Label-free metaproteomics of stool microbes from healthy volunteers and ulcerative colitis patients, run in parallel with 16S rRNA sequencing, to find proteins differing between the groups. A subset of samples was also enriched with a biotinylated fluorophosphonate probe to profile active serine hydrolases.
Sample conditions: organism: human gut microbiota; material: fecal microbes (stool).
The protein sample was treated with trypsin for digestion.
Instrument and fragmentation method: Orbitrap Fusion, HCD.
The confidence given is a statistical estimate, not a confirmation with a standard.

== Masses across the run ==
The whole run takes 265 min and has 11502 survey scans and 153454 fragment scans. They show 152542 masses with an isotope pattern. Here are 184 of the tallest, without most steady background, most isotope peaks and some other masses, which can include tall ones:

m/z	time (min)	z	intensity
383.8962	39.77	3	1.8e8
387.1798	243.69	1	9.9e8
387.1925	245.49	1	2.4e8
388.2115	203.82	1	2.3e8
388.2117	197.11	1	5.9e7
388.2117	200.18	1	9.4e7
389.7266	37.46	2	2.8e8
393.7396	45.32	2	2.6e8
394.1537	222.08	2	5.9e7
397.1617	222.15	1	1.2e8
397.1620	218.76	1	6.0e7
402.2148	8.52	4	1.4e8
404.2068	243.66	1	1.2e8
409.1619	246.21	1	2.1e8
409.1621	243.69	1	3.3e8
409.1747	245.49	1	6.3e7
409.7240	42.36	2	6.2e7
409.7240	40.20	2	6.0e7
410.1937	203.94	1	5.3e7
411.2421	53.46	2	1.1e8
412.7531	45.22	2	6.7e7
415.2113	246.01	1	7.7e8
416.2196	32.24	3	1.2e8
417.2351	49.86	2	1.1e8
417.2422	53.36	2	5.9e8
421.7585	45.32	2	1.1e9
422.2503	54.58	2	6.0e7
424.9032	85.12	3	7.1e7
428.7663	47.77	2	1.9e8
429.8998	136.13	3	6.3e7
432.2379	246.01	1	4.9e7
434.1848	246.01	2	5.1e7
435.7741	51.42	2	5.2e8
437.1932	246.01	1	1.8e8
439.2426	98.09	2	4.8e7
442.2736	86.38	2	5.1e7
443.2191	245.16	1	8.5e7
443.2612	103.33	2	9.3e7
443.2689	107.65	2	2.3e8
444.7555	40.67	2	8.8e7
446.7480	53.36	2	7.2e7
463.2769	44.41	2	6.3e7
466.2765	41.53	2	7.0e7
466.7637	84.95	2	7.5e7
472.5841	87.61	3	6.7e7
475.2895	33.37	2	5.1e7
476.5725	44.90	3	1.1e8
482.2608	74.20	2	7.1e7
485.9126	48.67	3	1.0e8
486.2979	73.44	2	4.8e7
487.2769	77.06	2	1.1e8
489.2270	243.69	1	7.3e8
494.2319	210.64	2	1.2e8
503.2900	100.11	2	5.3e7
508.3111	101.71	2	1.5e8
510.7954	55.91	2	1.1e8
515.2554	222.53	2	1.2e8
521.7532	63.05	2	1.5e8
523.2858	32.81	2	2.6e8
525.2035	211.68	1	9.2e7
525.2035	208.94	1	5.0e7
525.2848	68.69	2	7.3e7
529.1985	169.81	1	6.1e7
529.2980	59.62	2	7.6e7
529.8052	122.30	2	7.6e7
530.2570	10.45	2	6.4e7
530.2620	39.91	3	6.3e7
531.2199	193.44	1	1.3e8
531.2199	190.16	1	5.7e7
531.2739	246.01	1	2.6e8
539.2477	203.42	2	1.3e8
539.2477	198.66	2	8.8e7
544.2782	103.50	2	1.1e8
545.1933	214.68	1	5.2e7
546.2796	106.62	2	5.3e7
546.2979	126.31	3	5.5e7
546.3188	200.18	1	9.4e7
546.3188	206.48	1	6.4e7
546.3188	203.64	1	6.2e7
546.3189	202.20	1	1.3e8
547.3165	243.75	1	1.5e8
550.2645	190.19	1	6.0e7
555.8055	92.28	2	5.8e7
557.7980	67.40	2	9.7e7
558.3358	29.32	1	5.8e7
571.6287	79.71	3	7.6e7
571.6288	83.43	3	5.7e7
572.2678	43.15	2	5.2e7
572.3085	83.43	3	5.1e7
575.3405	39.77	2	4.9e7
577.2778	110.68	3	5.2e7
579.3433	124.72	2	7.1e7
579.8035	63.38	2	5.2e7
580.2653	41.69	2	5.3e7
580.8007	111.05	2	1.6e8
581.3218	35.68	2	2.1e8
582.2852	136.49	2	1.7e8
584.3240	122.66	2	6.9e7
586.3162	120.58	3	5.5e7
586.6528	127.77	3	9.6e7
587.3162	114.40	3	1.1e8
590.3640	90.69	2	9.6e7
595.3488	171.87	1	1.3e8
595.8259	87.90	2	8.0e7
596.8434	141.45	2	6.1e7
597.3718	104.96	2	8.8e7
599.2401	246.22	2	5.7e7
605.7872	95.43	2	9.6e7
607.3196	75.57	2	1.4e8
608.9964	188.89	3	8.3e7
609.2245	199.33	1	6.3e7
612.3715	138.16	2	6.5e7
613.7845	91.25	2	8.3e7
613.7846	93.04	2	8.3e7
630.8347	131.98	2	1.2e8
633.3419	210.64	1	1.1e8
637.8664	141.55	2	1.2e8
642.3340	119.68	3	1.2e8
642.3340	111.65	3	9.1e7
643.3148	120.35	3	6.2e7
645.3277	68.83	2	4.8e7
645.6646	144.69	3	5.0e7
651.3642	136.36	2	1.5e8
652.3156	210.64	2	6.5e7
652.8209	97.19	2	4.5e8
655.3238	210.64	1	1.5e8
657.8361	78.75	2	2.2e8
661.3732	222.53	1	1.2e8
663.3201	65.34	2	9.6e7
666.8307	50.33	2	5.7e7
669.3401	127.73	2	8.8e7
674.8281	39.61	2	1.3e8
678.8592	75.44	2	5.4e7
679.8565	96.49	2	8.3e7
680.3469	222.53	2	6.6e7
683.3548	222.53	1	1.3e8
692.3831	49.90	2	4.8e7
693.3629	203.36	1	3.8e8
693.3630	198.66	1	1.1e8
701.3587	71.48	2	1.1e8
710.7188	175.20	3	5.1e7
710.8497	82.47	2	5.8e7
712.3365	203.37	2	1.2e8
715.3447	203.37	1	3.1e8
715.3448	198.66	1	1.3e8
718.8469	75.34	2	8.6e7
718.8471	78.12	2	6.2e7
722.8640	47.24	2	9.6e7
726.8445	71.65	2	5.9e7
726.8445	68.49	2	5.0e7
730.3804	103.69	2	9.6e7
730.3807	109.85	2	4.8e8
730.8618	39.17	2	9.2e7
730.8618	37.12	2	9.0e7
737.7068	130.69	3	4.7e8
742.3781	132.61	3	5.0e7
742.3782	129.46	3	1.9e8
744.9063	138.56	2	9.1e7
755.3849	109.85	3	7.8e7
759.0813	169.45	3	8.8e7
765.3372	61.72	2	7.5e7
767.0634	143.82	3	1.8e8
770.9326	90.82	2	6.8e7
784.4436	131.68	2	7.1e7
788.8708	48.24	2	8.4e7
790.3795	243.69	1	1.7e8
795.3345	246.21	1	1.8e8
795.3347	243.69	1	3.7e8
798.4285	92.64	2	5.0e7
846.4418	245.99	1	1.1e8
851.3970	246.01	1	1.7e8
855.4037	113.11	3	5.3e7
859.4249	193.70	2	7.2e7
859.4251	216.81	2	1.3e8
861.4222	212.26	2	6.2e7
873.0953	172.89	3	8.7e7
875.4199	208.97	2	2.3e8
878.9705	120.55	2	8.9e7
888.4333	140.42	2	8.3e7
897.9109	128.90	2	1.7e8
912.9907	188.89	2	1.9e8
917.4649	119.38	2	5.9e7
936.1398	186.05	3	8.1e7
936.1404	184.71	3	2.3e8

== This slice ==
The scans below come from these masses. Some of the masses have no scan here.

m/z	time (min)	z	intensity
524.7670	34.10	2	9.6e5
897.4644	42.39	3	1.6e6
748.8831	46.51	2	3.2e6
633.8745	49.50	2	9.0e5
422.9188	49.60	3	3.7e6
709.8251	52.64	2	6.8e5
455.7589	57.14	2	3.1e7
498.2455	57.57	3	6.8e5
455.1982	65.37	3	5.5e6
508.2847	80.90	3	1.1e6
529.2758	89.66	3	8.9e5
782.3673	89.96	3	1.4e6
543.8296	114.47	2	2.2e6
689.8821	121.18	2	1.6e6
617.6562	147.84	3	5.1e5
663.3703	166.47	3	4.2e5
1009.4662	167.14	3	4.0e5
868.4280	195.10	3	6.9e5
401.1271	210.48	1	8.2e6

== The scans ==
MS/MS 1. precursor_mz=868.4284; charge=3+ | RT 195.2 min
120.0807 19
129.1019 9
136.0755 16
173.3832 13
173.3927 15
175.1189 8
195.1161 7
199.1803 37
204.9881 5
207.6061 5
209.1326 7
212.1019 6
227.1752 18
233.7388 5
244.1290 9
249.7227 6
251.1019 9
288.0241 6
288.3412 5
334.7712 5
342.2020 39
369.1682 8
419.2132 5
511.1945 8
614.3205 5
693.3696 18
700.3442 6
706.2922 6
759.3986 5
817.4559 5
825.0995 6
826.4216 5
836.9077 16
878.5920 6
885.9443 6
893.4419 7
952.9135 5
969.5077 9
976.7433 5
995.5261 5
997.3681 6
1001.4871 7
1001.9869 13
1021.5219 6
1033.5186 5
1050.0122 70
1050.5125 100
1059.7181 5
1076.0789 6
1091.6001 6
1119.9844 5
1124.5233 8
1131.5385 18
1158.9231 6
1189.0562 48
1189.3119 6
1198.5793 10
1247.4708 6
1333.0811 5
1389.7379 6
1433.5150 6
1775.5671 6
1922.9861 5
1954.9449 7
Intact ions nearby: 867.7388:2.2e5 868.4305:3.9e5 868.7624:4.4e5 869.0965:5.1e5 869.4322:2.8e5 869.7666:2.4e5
Top candidate: no peptide assigned

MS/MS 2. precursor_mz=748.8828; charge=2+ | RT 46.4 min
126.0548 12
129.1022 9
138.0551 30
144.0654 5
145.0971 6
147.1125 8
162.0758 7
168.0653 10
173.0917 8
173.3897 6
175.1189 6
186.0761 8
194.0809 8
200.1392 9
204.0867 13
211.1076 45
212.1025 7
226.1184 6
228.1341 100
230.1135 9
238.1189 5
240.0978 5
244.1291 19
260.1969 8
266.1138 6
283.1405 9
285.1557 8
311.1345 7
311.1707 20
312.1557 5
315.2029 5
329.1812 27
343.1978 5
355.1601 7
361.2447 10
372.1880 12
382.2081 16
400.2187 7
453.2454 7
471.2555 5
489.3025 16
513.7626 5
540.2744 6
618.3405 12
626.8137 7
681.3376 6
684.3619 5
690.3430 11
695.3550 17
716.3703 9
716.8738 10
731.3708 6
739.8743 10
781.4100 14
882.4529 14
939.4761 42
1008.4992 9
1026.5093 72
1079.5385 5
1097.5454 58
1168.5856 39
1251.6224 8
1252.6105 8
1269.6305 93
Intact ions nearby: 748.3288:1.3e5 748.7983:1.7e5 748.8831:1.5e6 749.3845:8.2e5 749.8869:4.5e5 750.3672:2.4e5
Top candidate: VQTAASGTYEQTLK, probability 99%
Fragment assignments: 147.1125 -> y1, 260.1969 -> y2, 361.2447 -> y3, 489.3025 -> y4, 618.3405 -> y5, 781.4100 -> y6, 882.4529 -> y7, 939.4761 -> y8, 1026.5093 -> y9, 513.7626 -> y9++, 1097.5454 -> y10, 1168.5856 -> y11, 1269.6305 -> y12, 228.1341 -> b2, 329.1812 -> b3, 400.2187 -> b4, 471.2555 -> b5, 129.1022 -> y1-H2O, 1008.4992 -> y9-H2O, 1079.5385 -> y10-H2O, 1251.6224 -> y12-H2O, 1252.6105 -> y12-NH3, 690.3430 -> y13-H2O++, 211.1076 -> b2-NH3, 311.1707 -> b3-H2O, 312.1557 -> b3-NH3, 382.2081 -> b4-H2O, 453.2454 -> b5-H2O, 540.2744 -> b6-H2O, 200.1392 -> a2, 739.8743 -> prec-H2O++, 145.0971 -> TA-CO internal, 173.0917 -> TA internal, 212.1025 -> QT-H2O internal, 226.1184 -> TAA-H2O internal, 230.1135 -> QT internal, 244.1291 -> TAA internal, 343.1978 -> QTL internal, 372.1880 -> QTAA internal

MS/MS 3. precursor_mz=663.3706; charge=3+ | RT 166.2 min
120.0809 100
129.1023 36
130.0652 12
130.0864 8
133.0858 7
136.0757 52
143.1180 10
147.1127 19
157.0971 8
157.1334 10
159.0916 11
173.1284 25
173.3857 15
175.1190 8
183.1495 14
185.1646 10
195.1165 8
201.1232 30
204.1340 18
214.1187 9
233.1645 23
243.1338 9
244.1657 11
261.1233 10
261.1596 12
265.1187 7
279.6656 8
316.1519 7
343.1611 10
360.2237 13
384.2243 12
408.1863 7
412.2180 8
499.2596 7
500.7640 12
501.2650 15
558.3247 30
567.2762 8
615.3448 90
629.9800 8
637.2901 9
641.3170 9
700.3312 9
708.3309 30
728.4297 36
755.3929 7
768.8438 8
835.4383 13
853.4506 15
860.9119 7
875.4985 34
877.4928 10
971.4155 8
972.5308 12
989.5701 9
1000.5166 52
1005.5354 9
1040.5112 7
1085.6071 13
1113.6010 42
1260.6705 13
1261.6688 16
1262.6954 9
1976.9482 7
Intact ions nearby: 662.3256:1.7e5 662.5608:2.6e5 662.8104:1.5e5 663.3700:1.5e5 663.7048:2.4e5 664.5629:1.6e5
Top candidate: DINRPIGSFIFLGPTGVGK, probability 99%
Fragment assignments: 147.1127 -> y1, 204.1340 -> y2, 360.2237 -> y4, 558.3247 -> y6, 279.6656 -> y6++, 615.3448 -> y7, 728.4297 -> y8, 875.4985 -> y9, 343.1611 -> b3, 499.2596 -> b4, 853.4506 -> b8, 1000.5166 -> b9, 500.7640 -> b9++, 1113.6010 -> b10, 1260.6705 -> b11, 129.1023 -> y1-H2O, 130.0864 -> y1-NH3, 835.4383 -> b8-H2O, 201.1232 -> a2, 972.5308 -> a9, 1085.6071 -> a10, 157.0971 -> GV internal, 214.1187 -> GVG internal, 233.1645 -> FI-CO internal, 261.1596 -> FI internal, 412.2180 -> PTGVG internal, 120.0809 -> imm. F, 1261.6688 -> b11 M+1

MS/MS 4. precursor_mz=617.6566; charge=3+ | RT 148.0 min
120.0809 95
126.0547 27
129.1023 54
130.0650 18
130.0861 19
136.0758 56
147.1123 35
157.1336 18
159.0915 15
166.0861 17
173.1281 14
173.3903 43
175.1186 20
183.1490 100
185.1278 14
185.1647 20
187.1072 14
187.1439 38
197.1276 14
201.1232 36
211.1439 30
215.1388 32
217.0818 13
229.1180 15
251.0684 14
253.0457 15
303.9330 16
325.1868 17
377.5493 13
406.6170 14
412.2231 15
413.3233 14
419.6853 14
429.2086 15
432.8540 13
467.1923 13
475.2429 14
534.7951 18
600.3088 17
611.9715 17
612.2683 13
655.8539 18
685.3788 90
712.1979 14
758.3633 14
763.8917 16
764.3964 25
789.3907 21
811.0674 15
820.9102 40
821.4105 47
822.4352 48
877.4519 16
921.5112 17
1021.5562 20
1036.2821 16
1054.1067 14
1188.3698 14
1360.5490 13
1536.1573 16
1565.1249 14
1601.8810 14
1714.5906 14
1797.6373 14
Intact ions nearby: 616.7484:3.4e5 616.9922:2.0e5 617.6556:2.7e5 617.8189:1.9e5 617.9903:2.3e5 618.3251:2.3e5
Top candidate: PINSEELFVHPLWNR, probability 99%
Fragment assignments: 175.1186 -> y1, 475.2429 -> y3, 685.3788 -> y5, 822.4352 -> y6, 921.5112 -> y7, 534.7951 -> y8++, 655.8539 -> y10++, 763.8917 -> y12++, 820.9102 -> y13++, 877.4519 -> y14++, 211.1439 -> b2, 325.1868 -> b3, 412.2231 -> b4, 183.1490 -> a2, 120.0809 -> imm. F, 159.0915 -> imm. W, 764.3964 -> y12++ M+1, 821.4105 -> y13++ M+1

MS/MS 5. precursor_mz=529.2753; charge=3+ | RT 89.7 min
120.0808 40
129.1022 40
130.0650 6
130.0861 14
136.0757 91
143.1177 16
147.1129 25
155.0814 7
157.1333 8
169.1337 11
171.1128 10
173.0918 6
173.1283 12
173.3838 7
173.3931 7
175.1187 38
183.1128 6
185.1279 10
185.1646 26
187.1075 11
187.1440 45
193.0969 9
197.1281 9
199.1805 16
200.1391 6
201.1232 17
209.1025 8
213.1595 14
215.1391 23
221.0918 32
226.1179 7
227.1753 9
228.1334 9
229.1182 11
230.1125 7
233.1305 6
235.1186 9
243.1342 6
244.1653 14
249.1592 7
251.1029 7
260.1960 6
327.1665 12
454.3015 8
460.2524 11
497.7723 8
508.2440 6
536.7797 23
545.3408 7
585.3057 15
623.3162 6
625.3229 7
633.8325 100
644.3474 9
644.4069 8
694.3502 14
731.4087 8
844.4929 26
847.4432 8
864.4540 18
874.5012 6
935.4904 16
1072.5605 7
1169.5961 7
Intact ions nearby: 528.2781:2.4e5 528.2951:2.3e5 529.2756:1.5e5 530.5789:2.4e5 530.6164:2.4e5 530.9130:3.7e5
Top candidate: YGVPPHAGLAYGLDR, probability 99%
Fragment assignments: 175.1187 -> y1, 460.2524 -> y4, 623.3162 -> y5, 694.3502 -> y6, 864.4540 -> y8, 935.4904 -> y9, 1072.5605 -> y10, 536.7797 -> y10++, 1169.5961 -> y11, 585.3057 -> y11++, 633.8325 -> y12++, 221.0918 -> b2, 625.3229 -> y12-NH3++, 193.0969 -> a2, 143.1177 -> GL-CO internal, 157.1333 -> LA-CO internal, 169.1337 -> VP-CO internal, 171.1128 -> GL internal, 185.1279 -> LA internal, 197.1281 -> VP internal, 201.1232 -> LD-CO internal, 209.1025 -> HA internal, 229.1182 -> LD internal, 235.1186 -> PH internal, 136.0757 -> imm. Y

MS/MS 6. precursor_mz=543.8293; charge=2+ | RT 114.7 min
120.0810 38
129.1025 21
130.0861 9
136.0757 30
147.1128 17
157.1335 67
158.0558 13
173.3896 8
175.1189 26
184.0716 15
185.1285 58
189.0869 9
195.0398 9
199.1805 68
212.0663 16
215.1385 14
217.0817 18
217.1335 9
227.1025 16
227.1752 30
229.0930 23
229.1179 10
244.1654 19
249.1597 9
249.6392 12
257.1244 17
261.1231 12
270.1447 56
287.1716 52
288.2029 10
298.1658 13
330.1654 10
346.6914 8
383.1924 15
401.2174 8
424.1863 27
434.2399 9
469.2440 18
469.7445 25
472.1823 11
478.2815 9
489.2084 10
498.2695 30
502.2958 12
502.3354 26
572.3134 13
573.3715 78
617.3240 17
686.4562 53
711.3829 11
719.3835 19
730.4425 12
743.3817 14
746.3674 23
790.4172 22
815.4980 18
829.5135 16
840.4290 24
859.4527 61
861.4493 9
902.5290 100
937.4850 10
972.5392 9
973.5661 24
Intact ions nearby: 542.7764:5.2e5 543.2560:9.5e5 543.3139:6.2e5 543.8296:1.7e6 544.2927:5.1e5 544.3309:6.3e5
Top candidate: LASEIATILR, probability 99%
Fragment assignments: 175.1189 -> y1, 288.2029 -> y2, 502.3354 -> y4, 573.3715 -> y5, 686.4562 -> y6, 815.4980 -> y7, 902.5290 -> y8, 973.5661 -> y9, 185.1285 -> b2, 478.2815 -> y9-H2O++, 383.1924 -> b4-H2O, 157.1335 -> a2, 244.1654 -> a3, 330.1654 -> SEI internal

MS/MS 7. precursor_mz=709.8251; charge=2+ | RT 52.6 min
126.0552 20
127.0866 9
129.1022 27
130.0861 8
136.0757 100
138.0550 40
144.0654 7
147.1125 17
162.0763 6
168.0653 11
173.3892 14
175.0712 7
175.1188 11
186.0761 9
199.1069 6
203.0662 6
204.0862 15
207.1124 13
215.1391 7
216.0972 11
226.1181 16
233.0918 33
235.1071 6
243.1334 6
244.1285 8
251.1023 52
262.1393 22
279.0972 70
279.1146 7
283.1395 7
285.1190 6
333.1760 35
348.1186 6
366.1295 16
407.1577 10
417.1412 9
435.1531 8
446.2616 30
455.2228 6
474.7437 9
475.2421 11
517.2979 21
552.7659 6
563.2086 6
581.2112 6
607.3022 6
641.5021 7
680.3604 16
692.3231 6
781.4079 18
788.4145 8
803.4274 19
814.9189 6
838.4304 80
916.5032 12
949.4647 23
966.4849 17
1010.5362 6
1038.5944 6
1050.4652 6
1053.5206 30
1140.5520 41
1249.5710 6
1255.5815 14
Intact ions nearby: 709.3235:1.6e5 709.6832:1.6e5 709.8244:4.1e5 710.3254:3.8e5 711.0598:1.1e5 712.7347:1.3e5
Top candidate: YDSSQGTYALADK, probability 99%
Fragment assignments: 147.1125 -> y1, 262.1393 -> y2, 333.1760 -> y3, 446.2616 -> y4, 517.2979 -> y5, 680.3604 -> y6, 781.4079 -> y7, 838.4304 -> y8, 966.4849 -> y9, 1053.5206 -> y10, 1140.5520 -> y11, 1255.5815 -> y12, 279.0972 -> b2, 366.1295 -> b3, 129.1022 -> y1-H2O, 130.0861 -> y1-NH3, 244.1285 -> y2-H2O, 949.4647 -> y9-NH3, 474.7437 -> y9-H2O++, 348.1186 -> b3-H2O, 435.1531 -> b4-H2O, 563.2086 -> b5-H2O, 251.1023 -> a2, 175.0712 -> SS internal, 203.0662 -> DS internal, 207.1124 -> YA-CO internal, 216.0972 -> SQ internal, 235.1071 -> YA internal, 136.0757 -> imm. Y

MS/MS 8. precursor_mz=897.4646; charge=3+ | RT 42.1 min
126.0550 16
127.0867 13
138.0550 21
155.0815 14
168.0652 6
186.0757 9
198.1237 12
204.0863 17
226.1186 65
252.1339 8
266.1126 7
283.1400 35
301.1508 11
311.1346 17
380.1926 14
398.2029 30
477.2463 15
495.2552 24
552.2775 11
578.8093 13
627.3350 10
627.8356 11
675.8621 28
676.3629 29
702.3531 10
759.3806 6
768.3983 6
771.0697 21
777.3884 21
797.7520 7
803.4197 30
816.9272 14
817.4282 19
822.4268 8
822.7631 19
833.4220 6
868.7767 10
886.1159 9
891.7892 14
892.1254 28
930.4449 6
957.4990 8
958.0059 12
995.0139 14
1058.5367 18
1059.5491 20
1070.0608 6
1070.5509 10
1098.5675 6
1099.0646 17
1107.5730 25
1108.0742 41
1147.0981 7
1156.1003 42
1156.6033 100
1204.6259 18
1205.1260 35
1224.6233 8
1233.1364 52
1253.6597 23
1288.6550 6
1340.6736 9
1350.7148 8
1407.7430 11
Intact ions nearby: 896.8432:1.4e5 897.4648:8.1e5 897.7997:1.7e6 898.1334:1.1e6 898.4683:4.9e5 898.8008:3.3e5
Top candidate: none found

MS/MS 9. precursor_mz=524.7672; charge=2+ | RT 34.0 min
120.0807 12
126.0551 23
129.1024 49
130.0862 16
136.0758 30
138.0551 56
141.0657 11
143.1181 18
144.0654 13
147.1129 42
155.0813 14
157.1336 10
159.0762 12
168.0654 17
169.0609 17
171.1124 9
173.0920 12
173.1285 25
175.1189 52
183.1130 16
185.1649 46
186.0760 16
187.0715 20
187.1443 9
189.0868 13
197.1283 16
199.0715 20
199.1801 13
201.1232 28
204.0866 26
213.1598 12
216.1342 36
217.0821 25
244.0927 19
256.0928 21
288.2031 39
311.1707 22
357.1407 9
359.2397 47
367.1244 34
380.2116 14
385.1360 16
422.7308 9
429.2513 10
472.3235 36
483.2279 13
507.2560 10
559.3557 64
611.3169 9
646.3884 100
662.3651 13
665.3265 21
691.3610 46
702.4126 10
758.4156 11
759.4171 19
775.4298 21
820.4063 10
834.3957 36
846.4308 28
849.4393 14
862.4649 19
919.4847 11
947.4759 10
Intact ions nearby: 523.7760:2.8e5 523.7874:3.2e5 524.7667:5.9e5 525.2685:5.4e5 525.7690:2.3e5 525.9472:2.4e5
Top candidate: EGSESSLALR, probability 99%
Fragment assignments: 175.1189 -> y1, 288.2031 -> y2, 359.2397 -> y3, 472.3235 -> y4, 559.3557 -> y5, 646.3884 -> y6, 775.4298 -> y7, 862.4649 -> y8, 919.4847 -> y9, 187.0715 -> b2, 422.7308 -> y8-H2O++, 169.0609 -> b2-H2O, 256.0928 -> b3-H2O, 385.1360 -> b4-H2O, 159.0762 -> a2

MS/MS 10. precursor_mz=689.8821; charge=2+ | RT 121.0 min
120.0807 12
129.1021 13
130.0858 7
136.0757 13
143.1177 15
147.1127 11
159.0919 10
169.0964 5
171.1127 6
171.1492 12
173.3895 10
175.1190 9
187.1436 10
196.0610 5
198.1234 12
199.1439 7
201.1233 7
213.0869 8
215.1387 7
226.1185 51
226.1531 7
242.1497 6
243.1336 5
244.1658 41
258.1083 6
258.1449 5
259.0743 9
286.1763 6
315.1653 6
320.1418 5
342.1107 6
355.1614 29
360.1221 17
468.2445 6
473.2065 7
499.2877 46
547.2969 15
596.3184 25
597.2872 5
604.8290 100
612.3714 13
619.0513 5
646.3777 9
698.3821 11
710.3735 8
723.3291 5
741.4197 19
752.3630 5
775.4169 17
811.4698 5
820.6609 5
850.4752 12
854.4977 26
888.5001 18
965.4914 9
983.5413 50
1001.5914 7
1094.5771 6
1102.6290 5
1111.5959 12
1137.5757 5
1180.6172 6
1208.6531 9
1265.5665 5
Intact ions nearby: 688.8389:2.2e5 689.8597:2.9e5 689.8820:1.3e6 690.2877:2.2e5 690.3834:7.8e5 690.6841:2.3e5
Top candidate: GLPQELELPSAPK, probability 99%
Fragment assignments: 147.1127 -> y1, 244.1658 -> y2, 499.2877 -> y5, 612.3714 -> y6, 741.4197 -> y7, 854.4977 -> y8, 983.5413 -> y9, 1111.5959 -> y10, 1208.6531 -> y11, 604.8290 -> y11++, 171.1127 -> b2, 129.1021 -> y1-H2O, 130.0858 -> y1-NH3, 226.1531 -> y2-H2O, 1094.5771 -> y10-NH3, 547.2969 -> y10-H2O++, 596.3184 -> y11-NH3++, 143.1177 -> a2, 169.0964 -> AP internal, 198.1234 -> PQ-CO internal, 215.1387 -> EL-CO internal, 226.1185 -> PQ internal, 243.1336 -> EL internal, 258.1083 -> QE internal, 355.1614 -> PQE internal, 468.2445 -> LPQE internal, 597.2872 -> PQELE internal, 710.3735 -> PQELEL internal

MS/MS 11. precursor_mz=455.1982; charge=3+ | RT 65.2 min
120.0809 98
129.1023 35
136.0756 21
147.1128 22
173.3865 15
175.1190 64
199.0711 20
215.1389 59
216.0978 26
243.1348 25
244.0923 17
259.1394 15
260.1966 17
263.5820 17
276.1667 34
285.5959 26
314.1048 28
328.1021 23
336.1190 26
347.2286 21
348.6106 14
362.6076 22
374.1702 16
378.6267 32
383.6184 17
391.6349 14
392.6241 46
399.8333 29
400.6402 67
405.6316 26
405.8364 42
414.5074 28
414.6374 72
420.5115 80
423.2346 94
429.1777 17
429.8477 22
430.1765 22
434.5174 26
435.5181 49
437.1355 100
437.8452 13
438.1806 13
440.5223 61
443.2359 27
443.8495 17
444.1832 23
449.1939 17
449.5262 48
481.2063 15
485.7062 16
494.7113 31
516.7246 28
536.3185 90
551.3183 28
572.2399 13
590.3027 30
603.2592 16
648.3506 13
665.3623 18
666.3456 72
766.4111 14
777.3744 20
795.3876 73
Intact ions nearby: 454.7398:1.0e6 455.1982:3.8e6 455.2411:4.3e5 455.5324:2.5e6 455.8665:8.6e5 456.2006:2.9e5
Top candidate: no confident match

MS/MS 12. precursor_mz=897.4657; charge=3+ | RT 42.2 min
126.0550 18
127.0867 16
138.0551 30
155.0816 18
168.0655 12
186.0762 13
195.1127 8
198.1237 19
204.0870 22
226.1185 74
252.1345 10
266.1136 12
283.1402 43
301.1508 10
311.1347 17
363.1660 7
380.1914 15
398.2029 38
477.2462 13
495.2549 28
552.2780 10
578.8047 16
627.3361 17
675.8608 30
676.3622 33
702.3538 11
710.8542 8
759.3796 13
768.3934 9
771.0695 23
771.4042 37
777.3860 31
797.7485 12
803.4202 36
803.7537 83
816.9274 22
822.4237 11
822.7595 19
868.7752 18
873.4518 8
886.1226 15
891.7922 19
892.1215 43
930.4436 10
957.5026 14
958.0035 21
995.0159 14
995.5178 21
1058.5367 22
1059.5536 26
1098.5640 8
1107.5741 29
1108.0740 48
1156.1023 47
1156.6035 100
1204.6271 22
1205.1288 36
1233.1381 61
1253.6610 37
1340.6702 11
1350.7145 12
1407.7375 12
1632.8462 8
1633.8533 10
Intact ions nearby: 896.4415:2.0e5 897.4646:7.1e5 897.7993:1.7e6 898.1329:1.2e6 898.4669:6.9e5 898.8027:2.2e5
Top candidate: unassigned

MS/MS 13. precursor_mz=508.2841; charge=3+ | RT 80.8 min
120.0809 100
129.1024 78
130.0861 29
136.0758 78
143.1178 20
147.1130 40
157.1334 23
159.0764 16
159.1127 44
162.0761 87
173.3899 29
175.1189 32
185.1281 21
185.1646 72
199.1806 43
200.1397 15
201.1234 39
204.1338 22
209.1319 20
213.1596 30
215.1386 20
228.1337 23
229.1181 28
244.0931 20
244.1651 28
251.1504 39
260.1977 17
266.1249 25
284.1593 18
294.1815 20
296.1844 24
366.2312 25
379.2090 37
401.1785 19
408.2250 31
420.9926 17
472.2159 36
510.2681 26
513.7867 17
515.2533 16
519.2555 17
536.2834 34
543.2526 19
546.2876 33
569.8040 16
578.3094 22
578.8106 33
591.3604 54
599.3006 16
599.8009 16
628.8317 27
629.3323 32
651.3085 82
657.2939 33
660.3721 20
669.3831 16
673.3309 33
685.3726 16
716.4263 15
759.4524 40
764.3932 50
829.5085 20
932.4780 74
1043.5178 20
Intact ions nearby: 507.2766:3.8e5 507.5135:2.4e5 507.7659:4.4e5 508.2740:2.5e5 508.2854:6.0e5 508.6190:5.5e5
Top candidate: VLIHQPAIDQGFGK, probability 99%
Fragment assignments: 147.1130 -> y1, 204.1338 -> y2, 408.2250 -> y4, 536.2834 -> y5, 651.3085 -> y6, 764.3932 -> y7, 932.4780 -> y9, 599.3006 -> y11++, 213.1596 -> b2, 591.3604 -> b5, 296.1844 -> b5++, 759.4524 -> b7, 129.1024 -> y1-H2O, 130.0861 -> y1-NH3, 519.2555 -> y5-NH3, 1043.5178 -> y10-NH3, 578.3094 -> b11-NH3++, 185.1646 -> a2, 379.2090 -> IHQ internal, 120.0809 -> imm. F, 599.8009 -> y11++ M+1

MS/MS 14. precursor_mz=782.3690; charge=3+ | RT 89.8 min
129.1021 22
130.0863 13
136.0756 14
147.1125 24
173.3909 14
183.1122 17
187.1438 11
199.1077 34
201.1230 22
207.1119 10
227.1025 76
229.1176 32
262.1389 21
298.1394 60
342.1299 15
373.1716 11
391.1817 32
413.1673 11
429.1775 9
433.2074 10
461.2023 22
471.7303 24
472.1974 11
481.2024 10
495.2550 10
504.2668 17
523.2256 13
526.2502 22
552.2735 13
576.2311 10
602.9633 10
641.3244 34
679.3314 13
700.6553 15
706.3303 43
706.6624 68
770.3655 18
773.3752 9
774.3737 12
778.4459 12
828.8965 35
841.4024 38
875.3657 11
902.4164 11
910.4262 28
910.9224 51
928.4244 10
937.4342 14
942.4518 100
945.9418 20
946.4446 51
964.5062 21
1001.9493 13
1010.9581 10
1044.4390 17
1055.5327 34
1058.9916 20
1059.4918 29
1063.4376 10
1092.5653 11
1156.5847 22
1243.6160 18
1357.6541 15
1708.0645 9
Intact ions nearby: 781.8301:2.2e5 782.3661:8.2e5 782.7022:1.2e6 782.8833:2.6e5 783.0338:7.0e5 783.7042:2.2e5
Top candidate: LDPEAYGNQNSTITAEHIEDK, probability 99%
Fragment assignments: 147.1125 -> y1, 262.1389 -> y2, 391.1817 -> y3, 504.2668 -> y4, 641.3244 -> y5, 770.3655 -> y6, 841.4024 -> y7, 942.4518 -> y8, 471.7303 -> y8++, 1055.5327 -> y9, 1156.5847 -> y10, 1243.6160 -> y11, 1357.6541 -> y12, 679.3314 -> y12++, 828.8965 -> y15++, 910.4262 -> y16++, 945.9418 -> y17++, 1058.9916 -> y19++, 706.3303 -> y19+++, 229.1176 -> b2, 526.2502 -> b5, 129.1021 -> y1-H2O, 130.0863 -> y1-NH3, 373.1716 -> y3-H2O, 937.4342 -> y17-NH3++, 1001.9493 -> y18-NH3++, 201.1230 -> a2, 199.1077 -> PE-CO internal, 227.1025 -> PE internal, 298.1394 -> PEA internal, 342.1299 -> DPE internal, 413.1673 -> DPEA internal, 461.2023 -> PEAY internal, 136.0756 -> imm. Y, 706.6624 -> y19+++ M+1, 910.9224 -> y16++ M+1, 1059.4918 -> y19++ M+1

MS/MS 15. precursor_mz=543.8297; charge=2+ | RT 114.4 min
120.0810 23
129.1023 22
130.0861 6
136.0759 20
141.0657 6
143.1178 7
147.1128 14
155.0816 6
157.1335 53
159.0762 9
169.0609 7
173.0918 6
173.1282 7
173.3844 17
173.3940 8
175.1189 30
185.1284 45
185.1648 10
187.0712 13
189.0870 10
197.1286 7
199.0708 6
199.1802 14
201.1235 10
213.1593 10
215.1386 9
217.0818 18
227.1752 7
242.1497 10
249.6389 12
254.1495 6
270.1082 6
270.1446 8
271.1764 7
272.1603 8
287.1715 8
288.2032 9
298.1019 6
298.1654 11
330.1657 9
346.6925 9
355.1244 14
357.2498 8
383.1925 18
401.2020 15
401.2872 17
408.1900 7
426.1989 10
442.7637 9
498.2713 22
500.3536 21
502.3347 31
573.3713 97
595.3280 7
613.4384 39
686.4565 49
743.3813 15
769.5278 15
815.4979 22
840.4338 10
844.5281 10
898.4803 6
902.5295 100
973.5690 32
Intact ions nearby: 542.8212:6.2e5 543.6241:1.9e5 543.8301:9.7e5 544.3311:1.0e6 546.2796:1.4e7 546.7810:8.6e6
The same precursor as scan 6 and at about the same time. The peaks in common include scan 6's y1, y2, y4, y5, y6, y7, y8 and y9.
Top candidate: LASEIATILR, probability 99%
Fragment assignments: 175.1189 -> y1, 288.2032 -> y2, 401.2872 -> y3, 502.3347 -> y4, 573.3713 -> y5, 686.4565 -> y6, 815.4979 -> y7, 902.5295 -> y8, 973.5690 -> y9, 185.1284 -> b2, 272.1603 -> b3, 401.2020 -> b4, 271.1764 -> y2-NH3, 442.7637 -> y8-H2O++, 254.1495 -> b3-H2O, 383.1925 -> b4-H2O, 157.1335 -> a2, 141.0657 -> AS-H2O internal, 155.0816 -> AT-H2O internal, 159.0762 -> AS internal, 173.0918 -> AT internal, 189.0870 -> SE-CO internal, 197.1286 -> TI-H2O internal, 199.0708 -> SE-H2O internal, 199.1802 -> IL-CO internal, 215.1386 -> TI internal, 217.0818 -> SE internal, 227.1752 -> IL internal, 330.1657 -> SEI internal

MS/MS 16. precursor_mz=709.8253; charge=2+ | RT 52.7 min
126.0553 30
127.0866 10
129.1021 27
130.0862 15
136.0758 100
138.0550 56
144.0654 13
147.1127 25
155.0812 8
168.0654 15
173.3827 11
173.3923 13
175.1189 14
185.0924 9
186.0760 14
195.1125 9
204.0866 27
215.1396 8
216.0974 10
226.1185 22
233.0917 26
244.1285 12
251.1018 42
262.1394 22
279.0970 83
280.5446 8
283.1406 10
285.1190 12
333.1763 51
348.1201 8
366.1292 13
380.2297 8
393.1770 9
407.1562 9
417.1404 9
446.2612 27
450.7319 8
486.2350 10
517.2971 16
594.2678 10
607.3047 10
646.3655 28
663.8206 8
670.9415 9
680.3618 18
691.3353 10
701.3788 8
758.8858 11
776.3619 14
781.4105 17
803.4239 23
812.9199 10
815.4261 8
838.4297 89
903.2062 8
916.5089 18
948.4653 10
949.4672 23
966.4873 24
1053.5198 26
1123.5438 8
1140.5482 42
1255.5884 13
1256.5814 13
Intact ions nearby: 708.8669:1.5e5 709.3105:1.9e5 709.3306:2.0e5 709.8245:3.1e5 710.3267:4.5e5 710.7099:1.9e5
Same precursor as scan 7 and at about the same time. Recurring here: scan 7's y5, y6, y7, y8, y9, y10, y11 and y12.
Top candidate: YDSSQGTYALADK, probability 99%
Fragment assignments: 147.1127 -> y1, 262.1394 -> y2, 333.1763 -> y3, 446.2612 -> y4, 517.2971 -> y5, 680.3618 -> y6, 781.4105 -> y7, 838.4297 -> y8, 966.4873 -> y9, 1053.5198 -> y10, 1140.5482 -> y11, 1255.5884 -> y12, 279.0970 -> b2, 366.1292 -> b3, 129.1021 -> y1-H2O, 130.0862 -> y1-NH3, 244.1285 -> y2-H2O, 949.4672 -> y9-NH3, 348.1201 -> b3-H2O, 251.1018 -> a2, 216.0974 -> SQ internal, 393.1770 -> GTYA internal, 136.0758 -> imm. Y, 1256.5814 -> y12 M+1

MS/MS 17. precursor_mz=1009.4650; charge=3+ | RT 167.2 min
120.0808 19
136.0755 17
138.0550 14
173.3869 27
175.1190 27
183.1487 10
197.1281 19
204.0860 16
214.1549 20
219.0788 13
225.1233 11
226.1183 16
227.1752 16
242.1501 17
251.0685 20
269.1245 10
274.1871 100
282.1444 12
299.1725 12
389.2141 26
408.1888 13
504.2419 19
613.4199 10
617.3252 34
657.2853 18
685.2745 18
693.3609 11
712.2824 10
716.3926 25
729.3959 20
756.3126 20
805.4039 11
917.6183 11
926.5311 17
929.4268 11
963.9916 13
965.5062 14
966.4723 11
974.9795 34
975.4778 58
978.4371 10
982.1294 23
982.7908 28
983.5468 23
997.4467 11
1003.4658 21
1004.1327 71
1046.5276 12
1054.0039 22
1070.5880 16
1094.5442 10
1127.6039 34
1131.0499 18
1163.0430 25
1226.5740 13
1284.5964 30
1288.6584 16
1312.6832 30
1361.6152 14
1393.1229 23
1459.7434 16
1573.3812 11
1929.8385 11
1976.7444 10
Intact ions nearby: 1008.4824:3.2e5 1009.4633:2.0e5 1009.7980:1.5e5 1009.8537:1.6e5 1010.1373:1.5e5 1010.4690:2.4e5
Top candidate: no peptide assigned

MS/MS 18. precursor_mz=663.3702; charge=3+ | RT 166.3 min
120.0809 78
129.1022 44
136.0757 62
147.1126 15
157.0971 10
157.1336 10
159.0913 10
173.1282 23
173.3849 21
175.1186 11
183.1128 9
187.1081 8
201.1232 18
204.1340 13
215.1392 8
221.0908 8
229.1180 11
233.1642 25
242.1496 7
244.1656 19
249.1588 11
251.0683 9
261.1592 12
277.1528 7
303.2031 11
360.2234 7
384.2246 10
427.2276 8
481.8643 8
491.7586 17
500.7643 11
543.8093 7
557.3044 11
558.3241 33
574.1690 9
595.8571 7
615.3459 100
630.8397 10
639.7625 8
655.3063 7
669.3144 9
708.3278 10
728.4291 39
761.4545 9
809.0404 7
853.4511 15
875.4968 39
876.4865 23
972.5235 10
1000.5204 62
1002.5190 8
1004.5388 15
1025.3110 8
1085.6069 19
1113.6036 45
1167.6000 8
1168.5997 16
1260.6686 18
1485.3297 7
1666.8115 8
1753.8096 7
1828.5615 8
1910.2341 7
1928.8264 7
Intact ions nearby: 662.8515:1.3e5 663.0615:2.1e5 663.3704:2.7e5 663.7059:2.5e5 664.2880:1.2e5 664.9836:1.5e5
The same precursor as scan 3 and at about the same time. Shared peaks include that scan's b11, y1, y2, y4, y6, y7, y8 and y9.
Top candidate: DINRPIGSFIFLGPTGVGK, probability 99%
Fragment assignments: 147.1126 -> y1, 204.1340 -> y2, 303.2031 -> y3, 360.2234 -> y4, 558.3241 -> y6, 615.3459 -> y7, 728.4291 -> y8, 875.4968 -> y9, 229.1180 -> b2, 853.4511 -> b8, 427.2276 -> b8++, 1000.5204 -> b9, 500.7643 -> b9++, 1113.6036 -> b10, 557.3044 -> b10++, 1260.6686 -> b11, 630.8397 -> b11++, 129.1022 -> y1-H2O, 187.1081 -> y2-NH3, 491.7586 -> b9-H2O++, 201.1232 -> a2, 972.5235 -> a9, 1085.6069 -> a10, 157.0971 -> GV internal, 233.1642 -> FI-CO internal, 261.1592 -> FI internal, 120.0809 -> imm. F

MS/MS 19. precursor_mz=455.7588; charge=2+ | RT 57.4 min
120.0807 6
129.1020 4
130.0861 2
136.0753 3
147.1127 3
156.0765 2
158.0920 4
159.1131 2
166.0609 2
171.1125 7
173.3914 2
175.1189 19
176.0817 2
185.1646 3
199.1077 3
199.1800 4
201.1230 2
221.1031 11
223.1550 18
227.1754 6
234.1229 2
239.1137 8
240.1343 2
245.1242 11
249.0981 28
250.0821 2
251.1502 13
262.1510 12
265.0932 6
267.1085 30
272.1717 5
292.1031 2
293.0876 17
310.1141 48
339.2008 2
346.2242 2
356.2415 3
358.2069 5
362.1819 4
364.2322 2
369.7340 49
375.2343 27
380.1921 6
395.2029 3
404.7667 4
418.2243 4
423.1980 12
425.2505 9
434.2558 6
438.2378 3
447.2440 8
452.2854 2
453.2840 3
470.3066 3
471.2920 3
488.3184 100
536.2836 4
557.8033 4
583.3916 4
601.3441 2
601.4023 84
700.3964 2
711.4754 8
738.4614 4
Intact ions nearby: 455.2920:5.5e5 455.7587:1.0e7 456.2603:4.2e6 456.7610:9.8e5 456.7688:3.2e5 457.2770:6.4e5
Top candidate: [Carbamyl]-EHILLSR, probability 90%
Fragment assignments: 175.1189 -> y1, 262.1510 -> y2, 375.2343 -> y3, 488.3184 -> y4, 601.4023 -> y5, 738.4614 -> y6, 369.7340 -> y6++, 310.1141 -> b2, 423.1980 -> b3, 536.2836 -> b4, 158.0920 -> y1-NH3, 245.1242 -> y2-NH3, 358.2069 -> y3-NH3, 470.3066 -> y4-H2O, 471.2920 -> y4-NH3, 583.3916 -> y5-H2O, 292.1031 -> b2-H2O, 395.2029 -> a3, 447.2440 -> prec-NH3++, 199.1800 -> IL-CO internal, 201.1230 -> LS internal, 223.1550 -> HI-CO internal, 227.1754 -> IL internal, 251.1502 -> HI internal, 364.2322 -> HIL internal

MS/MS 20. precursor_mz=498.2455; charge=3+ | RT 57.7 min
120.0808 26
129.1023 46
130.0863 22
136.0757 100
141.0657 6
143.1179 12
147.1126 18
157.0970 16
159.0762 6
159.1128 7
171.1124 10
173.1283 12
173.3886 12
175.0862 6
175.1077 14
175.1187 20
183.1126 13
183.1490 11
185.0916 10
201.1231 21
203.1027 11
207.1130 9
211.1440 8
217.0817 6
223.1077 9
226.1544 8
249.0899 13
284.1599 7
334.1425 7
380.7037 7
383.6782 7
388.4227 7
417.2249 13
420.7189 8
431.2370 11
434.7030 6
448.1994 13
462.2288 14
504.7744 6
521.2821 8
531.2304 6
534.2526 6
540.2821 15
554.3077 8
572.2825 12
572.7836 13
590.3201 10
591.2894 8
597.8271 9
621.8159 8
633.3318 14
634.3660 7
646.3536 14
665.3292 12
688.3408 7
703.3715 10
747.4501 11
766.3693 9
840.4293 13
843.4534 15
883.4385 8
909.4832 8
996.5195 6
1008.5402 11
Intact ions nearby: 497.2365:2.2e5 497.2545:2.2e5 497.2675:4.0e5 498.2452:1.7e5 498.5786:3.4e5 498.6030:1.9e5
Top candidate: YSVM[Oxidation]GVHIENTAR, probability 99%
Fragment assignments: 175.1187 -> y1, 703.3715 -> y6, 840.4293 -> y7, 420.7189 -> y7++, 996.5195 -> y9, 572.2825 -> y10++, 621.8159 -> y11++, 665.3292 -> y12++, 540.2821 -> y10-CH4SO++, 633.3318 -> y12-CH4SO++, 223.1077 -> a2, 334.1425 -> SVM[Oxidation] internal, 136.0757 -> imm. Y, 572.7836 -> y10++ M+1

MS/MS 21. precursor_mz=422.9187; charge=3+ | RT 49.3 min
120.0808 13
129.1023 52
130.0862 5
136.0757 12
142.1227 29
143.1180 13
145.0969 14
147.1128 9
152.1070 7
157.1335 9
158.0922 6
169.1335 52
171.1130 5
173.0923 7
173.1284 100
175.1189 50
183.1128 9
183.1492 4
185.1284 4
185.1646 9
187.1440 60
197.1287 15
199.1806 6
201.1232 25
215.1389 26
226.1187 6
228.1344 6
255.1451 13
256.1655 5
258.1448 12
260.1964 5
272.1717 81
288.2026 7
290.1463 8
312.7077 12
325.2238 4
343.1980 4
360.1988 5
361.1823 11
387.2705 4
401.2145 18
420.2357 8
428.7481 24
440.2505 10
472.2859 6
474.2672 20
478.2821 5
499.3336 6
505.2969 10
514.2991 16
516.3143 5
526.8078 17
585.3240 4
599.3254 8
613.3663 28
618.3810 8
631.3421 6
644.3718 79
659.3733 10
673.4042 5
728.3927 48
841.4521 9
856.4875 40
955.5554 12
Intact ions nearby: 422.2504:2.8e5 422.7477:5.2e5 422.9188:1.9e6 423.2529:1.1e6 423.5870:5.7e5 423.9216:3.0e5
Top candidate: ITPVKDVIEPR, probability 99%
Fragment assignments: 175.1189 -> y1, 272.1717 -> y2, 401.2145 -> y3, 514.2991 -> y4, 613.3663 -> y5, 728.3927 -> y6, 856.4875 -> y7, 428.7481 -> y7++, 955.5554 -> y8, 478.2821 -> y8++, 526.8078 -> y9++, 215.1389 -> b2, 158.0922 -> y1-NH3, 255.1451 -> y2-NH3, 420.2357 -> y7-NH3++, 197.1287 -> b2-H2O, 187.1440 -> a2, 325.2238 -> PVK internal, 343.1980 -> VKD internal, 440.2505 -> PVKD internal

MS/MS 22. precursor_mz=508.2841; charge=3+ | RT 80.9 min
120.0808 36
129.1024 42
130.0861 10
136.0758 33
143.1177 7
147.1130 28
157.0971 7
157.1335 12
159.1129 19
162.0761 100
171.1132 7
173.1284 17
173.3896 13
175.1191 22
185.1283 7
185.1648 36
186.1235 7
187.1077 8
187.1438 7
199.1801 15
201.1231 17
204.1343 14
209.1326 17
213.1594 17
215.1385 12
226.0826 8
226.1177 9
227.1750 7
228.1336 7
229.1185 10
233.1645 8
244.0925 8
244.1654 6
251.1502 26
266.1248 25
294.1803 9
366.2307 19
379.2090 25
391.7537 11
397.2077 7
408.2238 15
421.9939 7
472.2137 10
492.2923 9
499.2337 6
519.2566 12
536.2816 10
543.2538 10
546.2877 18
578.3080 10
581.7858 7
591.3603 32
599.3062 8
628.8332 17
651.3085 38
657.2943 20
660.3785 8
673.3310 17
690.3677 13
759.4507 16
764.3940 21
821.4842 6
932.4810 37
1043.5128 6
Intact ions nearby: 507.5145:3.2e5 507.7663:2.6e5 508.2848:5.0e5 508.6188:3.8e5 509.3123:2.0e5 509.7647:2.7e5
The same precursor as scan 13 and at about the same time. Shared peaks include that scan's y1, y2, y4, y5, y6, y7, y9 and y11++.
Top candidate: VLIHQPAIDQGFGK, probability 99%
Fragment assignments: 147.1130 -> y1, 204.1343 -> y2, 408.2238 -> y4, 536.2816 -> y5, 651.3085 -> y6, 764.3940 -> y7, 932.4810 -> y9, 599.3062 -> y11++, 213.1594 -> b2, 591.3603 -> b5, 759.4507 -> b7, 129.1024 -> y1-H2O, 130.0861 -> y1-NH3, 186.1235 -> y2-H2O, 187.1077 -> y2-NH3, 519.2566 -> y5-NH3, 1043.5128 -> y10-NH3, 578.3080 -> b11-NH3++, 185.1648 -> a2, 379.2090 -> IHQ internal, 397.2077 -> PAID internal, 492.2923 -> LIHQ internal, 120.0808 -> imm. F

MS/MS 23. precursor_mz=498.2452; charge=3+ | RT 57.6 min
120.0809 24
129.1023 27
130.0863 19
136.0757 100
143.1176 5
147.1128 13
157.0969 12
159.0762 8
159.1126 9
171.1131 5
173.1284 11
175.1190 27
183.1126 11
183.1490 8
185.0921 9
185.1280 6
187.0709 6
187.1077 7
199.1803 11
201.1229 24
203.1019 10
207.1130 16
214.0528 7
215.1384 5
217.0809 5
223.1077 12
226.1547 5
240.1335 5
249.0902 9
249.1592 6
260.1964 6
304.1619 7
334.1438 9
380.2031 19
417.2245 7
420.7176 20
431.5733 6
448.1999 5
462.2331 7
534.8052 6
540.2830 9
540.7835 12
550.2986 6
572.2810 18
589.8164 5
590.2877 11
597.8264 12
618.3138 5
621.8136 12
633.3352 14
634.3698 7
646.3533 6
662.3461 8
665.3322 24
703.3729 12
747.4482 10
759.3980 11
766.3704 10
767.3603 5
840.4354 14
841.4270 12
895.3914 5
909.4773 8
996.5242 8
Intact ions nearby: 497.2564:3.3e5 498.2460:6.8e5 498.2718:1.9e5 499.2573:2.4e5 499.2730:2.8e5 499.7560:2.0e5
The same precursor as scan 20 and at about the same time. The peaks in common include scan 20's y1, y6, y7, y7++, y9, y10++, y11++ and y12++.
Top candidate: YSVM[Oxidation]GVHIENTAR, probability 99%
Fragment assignments: 175.1190 -> y1, 590.2877 -> y5, 703.3729 -> y6, 840.4354 -> y7, 420.7176 -> y7++, 996.5242 -> y9, 572.2810 -> y10++, 621.8136 -> y11++, 665.3322 -> y12++, 540.2830 -> y10-CH4SO++, 589.8164 -> y11-CH4SO++, 633.3352 -> y12-CH4SO++, 223.1077 -> a2, 334.1438 -> SVM[Oxidation] internal, 136.0757 -> imm. Y

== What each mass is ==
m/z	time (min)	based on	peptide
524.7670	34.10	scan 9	EGSESSLALR
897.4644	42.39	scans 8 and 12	unlabelled
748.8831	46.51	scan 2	VQTAASGTYEQTLK
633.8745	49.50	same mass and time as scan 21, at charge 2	ITPVKDVIEPR
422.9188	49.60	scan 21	ITPVKDVIEPR
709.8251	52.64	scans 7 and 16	YDSSQGTYALADK
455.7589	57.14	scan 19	[Carbamyl]-EHILLSR
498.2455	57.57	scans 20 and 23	YSVM[Oxidation]GVHIENTAR
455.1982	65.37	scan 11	unlabelled
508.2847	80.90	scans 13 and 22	VLIHQPAIDQGFGK
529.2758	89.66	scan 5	YGVPPHAGLAYGLDR
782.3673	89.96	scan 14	LDPEAYGNQNSTITAEHIEDK
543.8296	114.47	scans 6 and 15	LASEIATILR
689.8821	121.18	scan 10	GLPQELELPSAPK
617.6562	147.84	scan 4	PINSEELFVHPLWNR
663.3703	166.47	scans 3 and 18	DINRPIGSFIFLGPTGVGK
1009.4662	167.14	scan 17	unlabelled
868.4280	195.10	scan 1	unlabelled
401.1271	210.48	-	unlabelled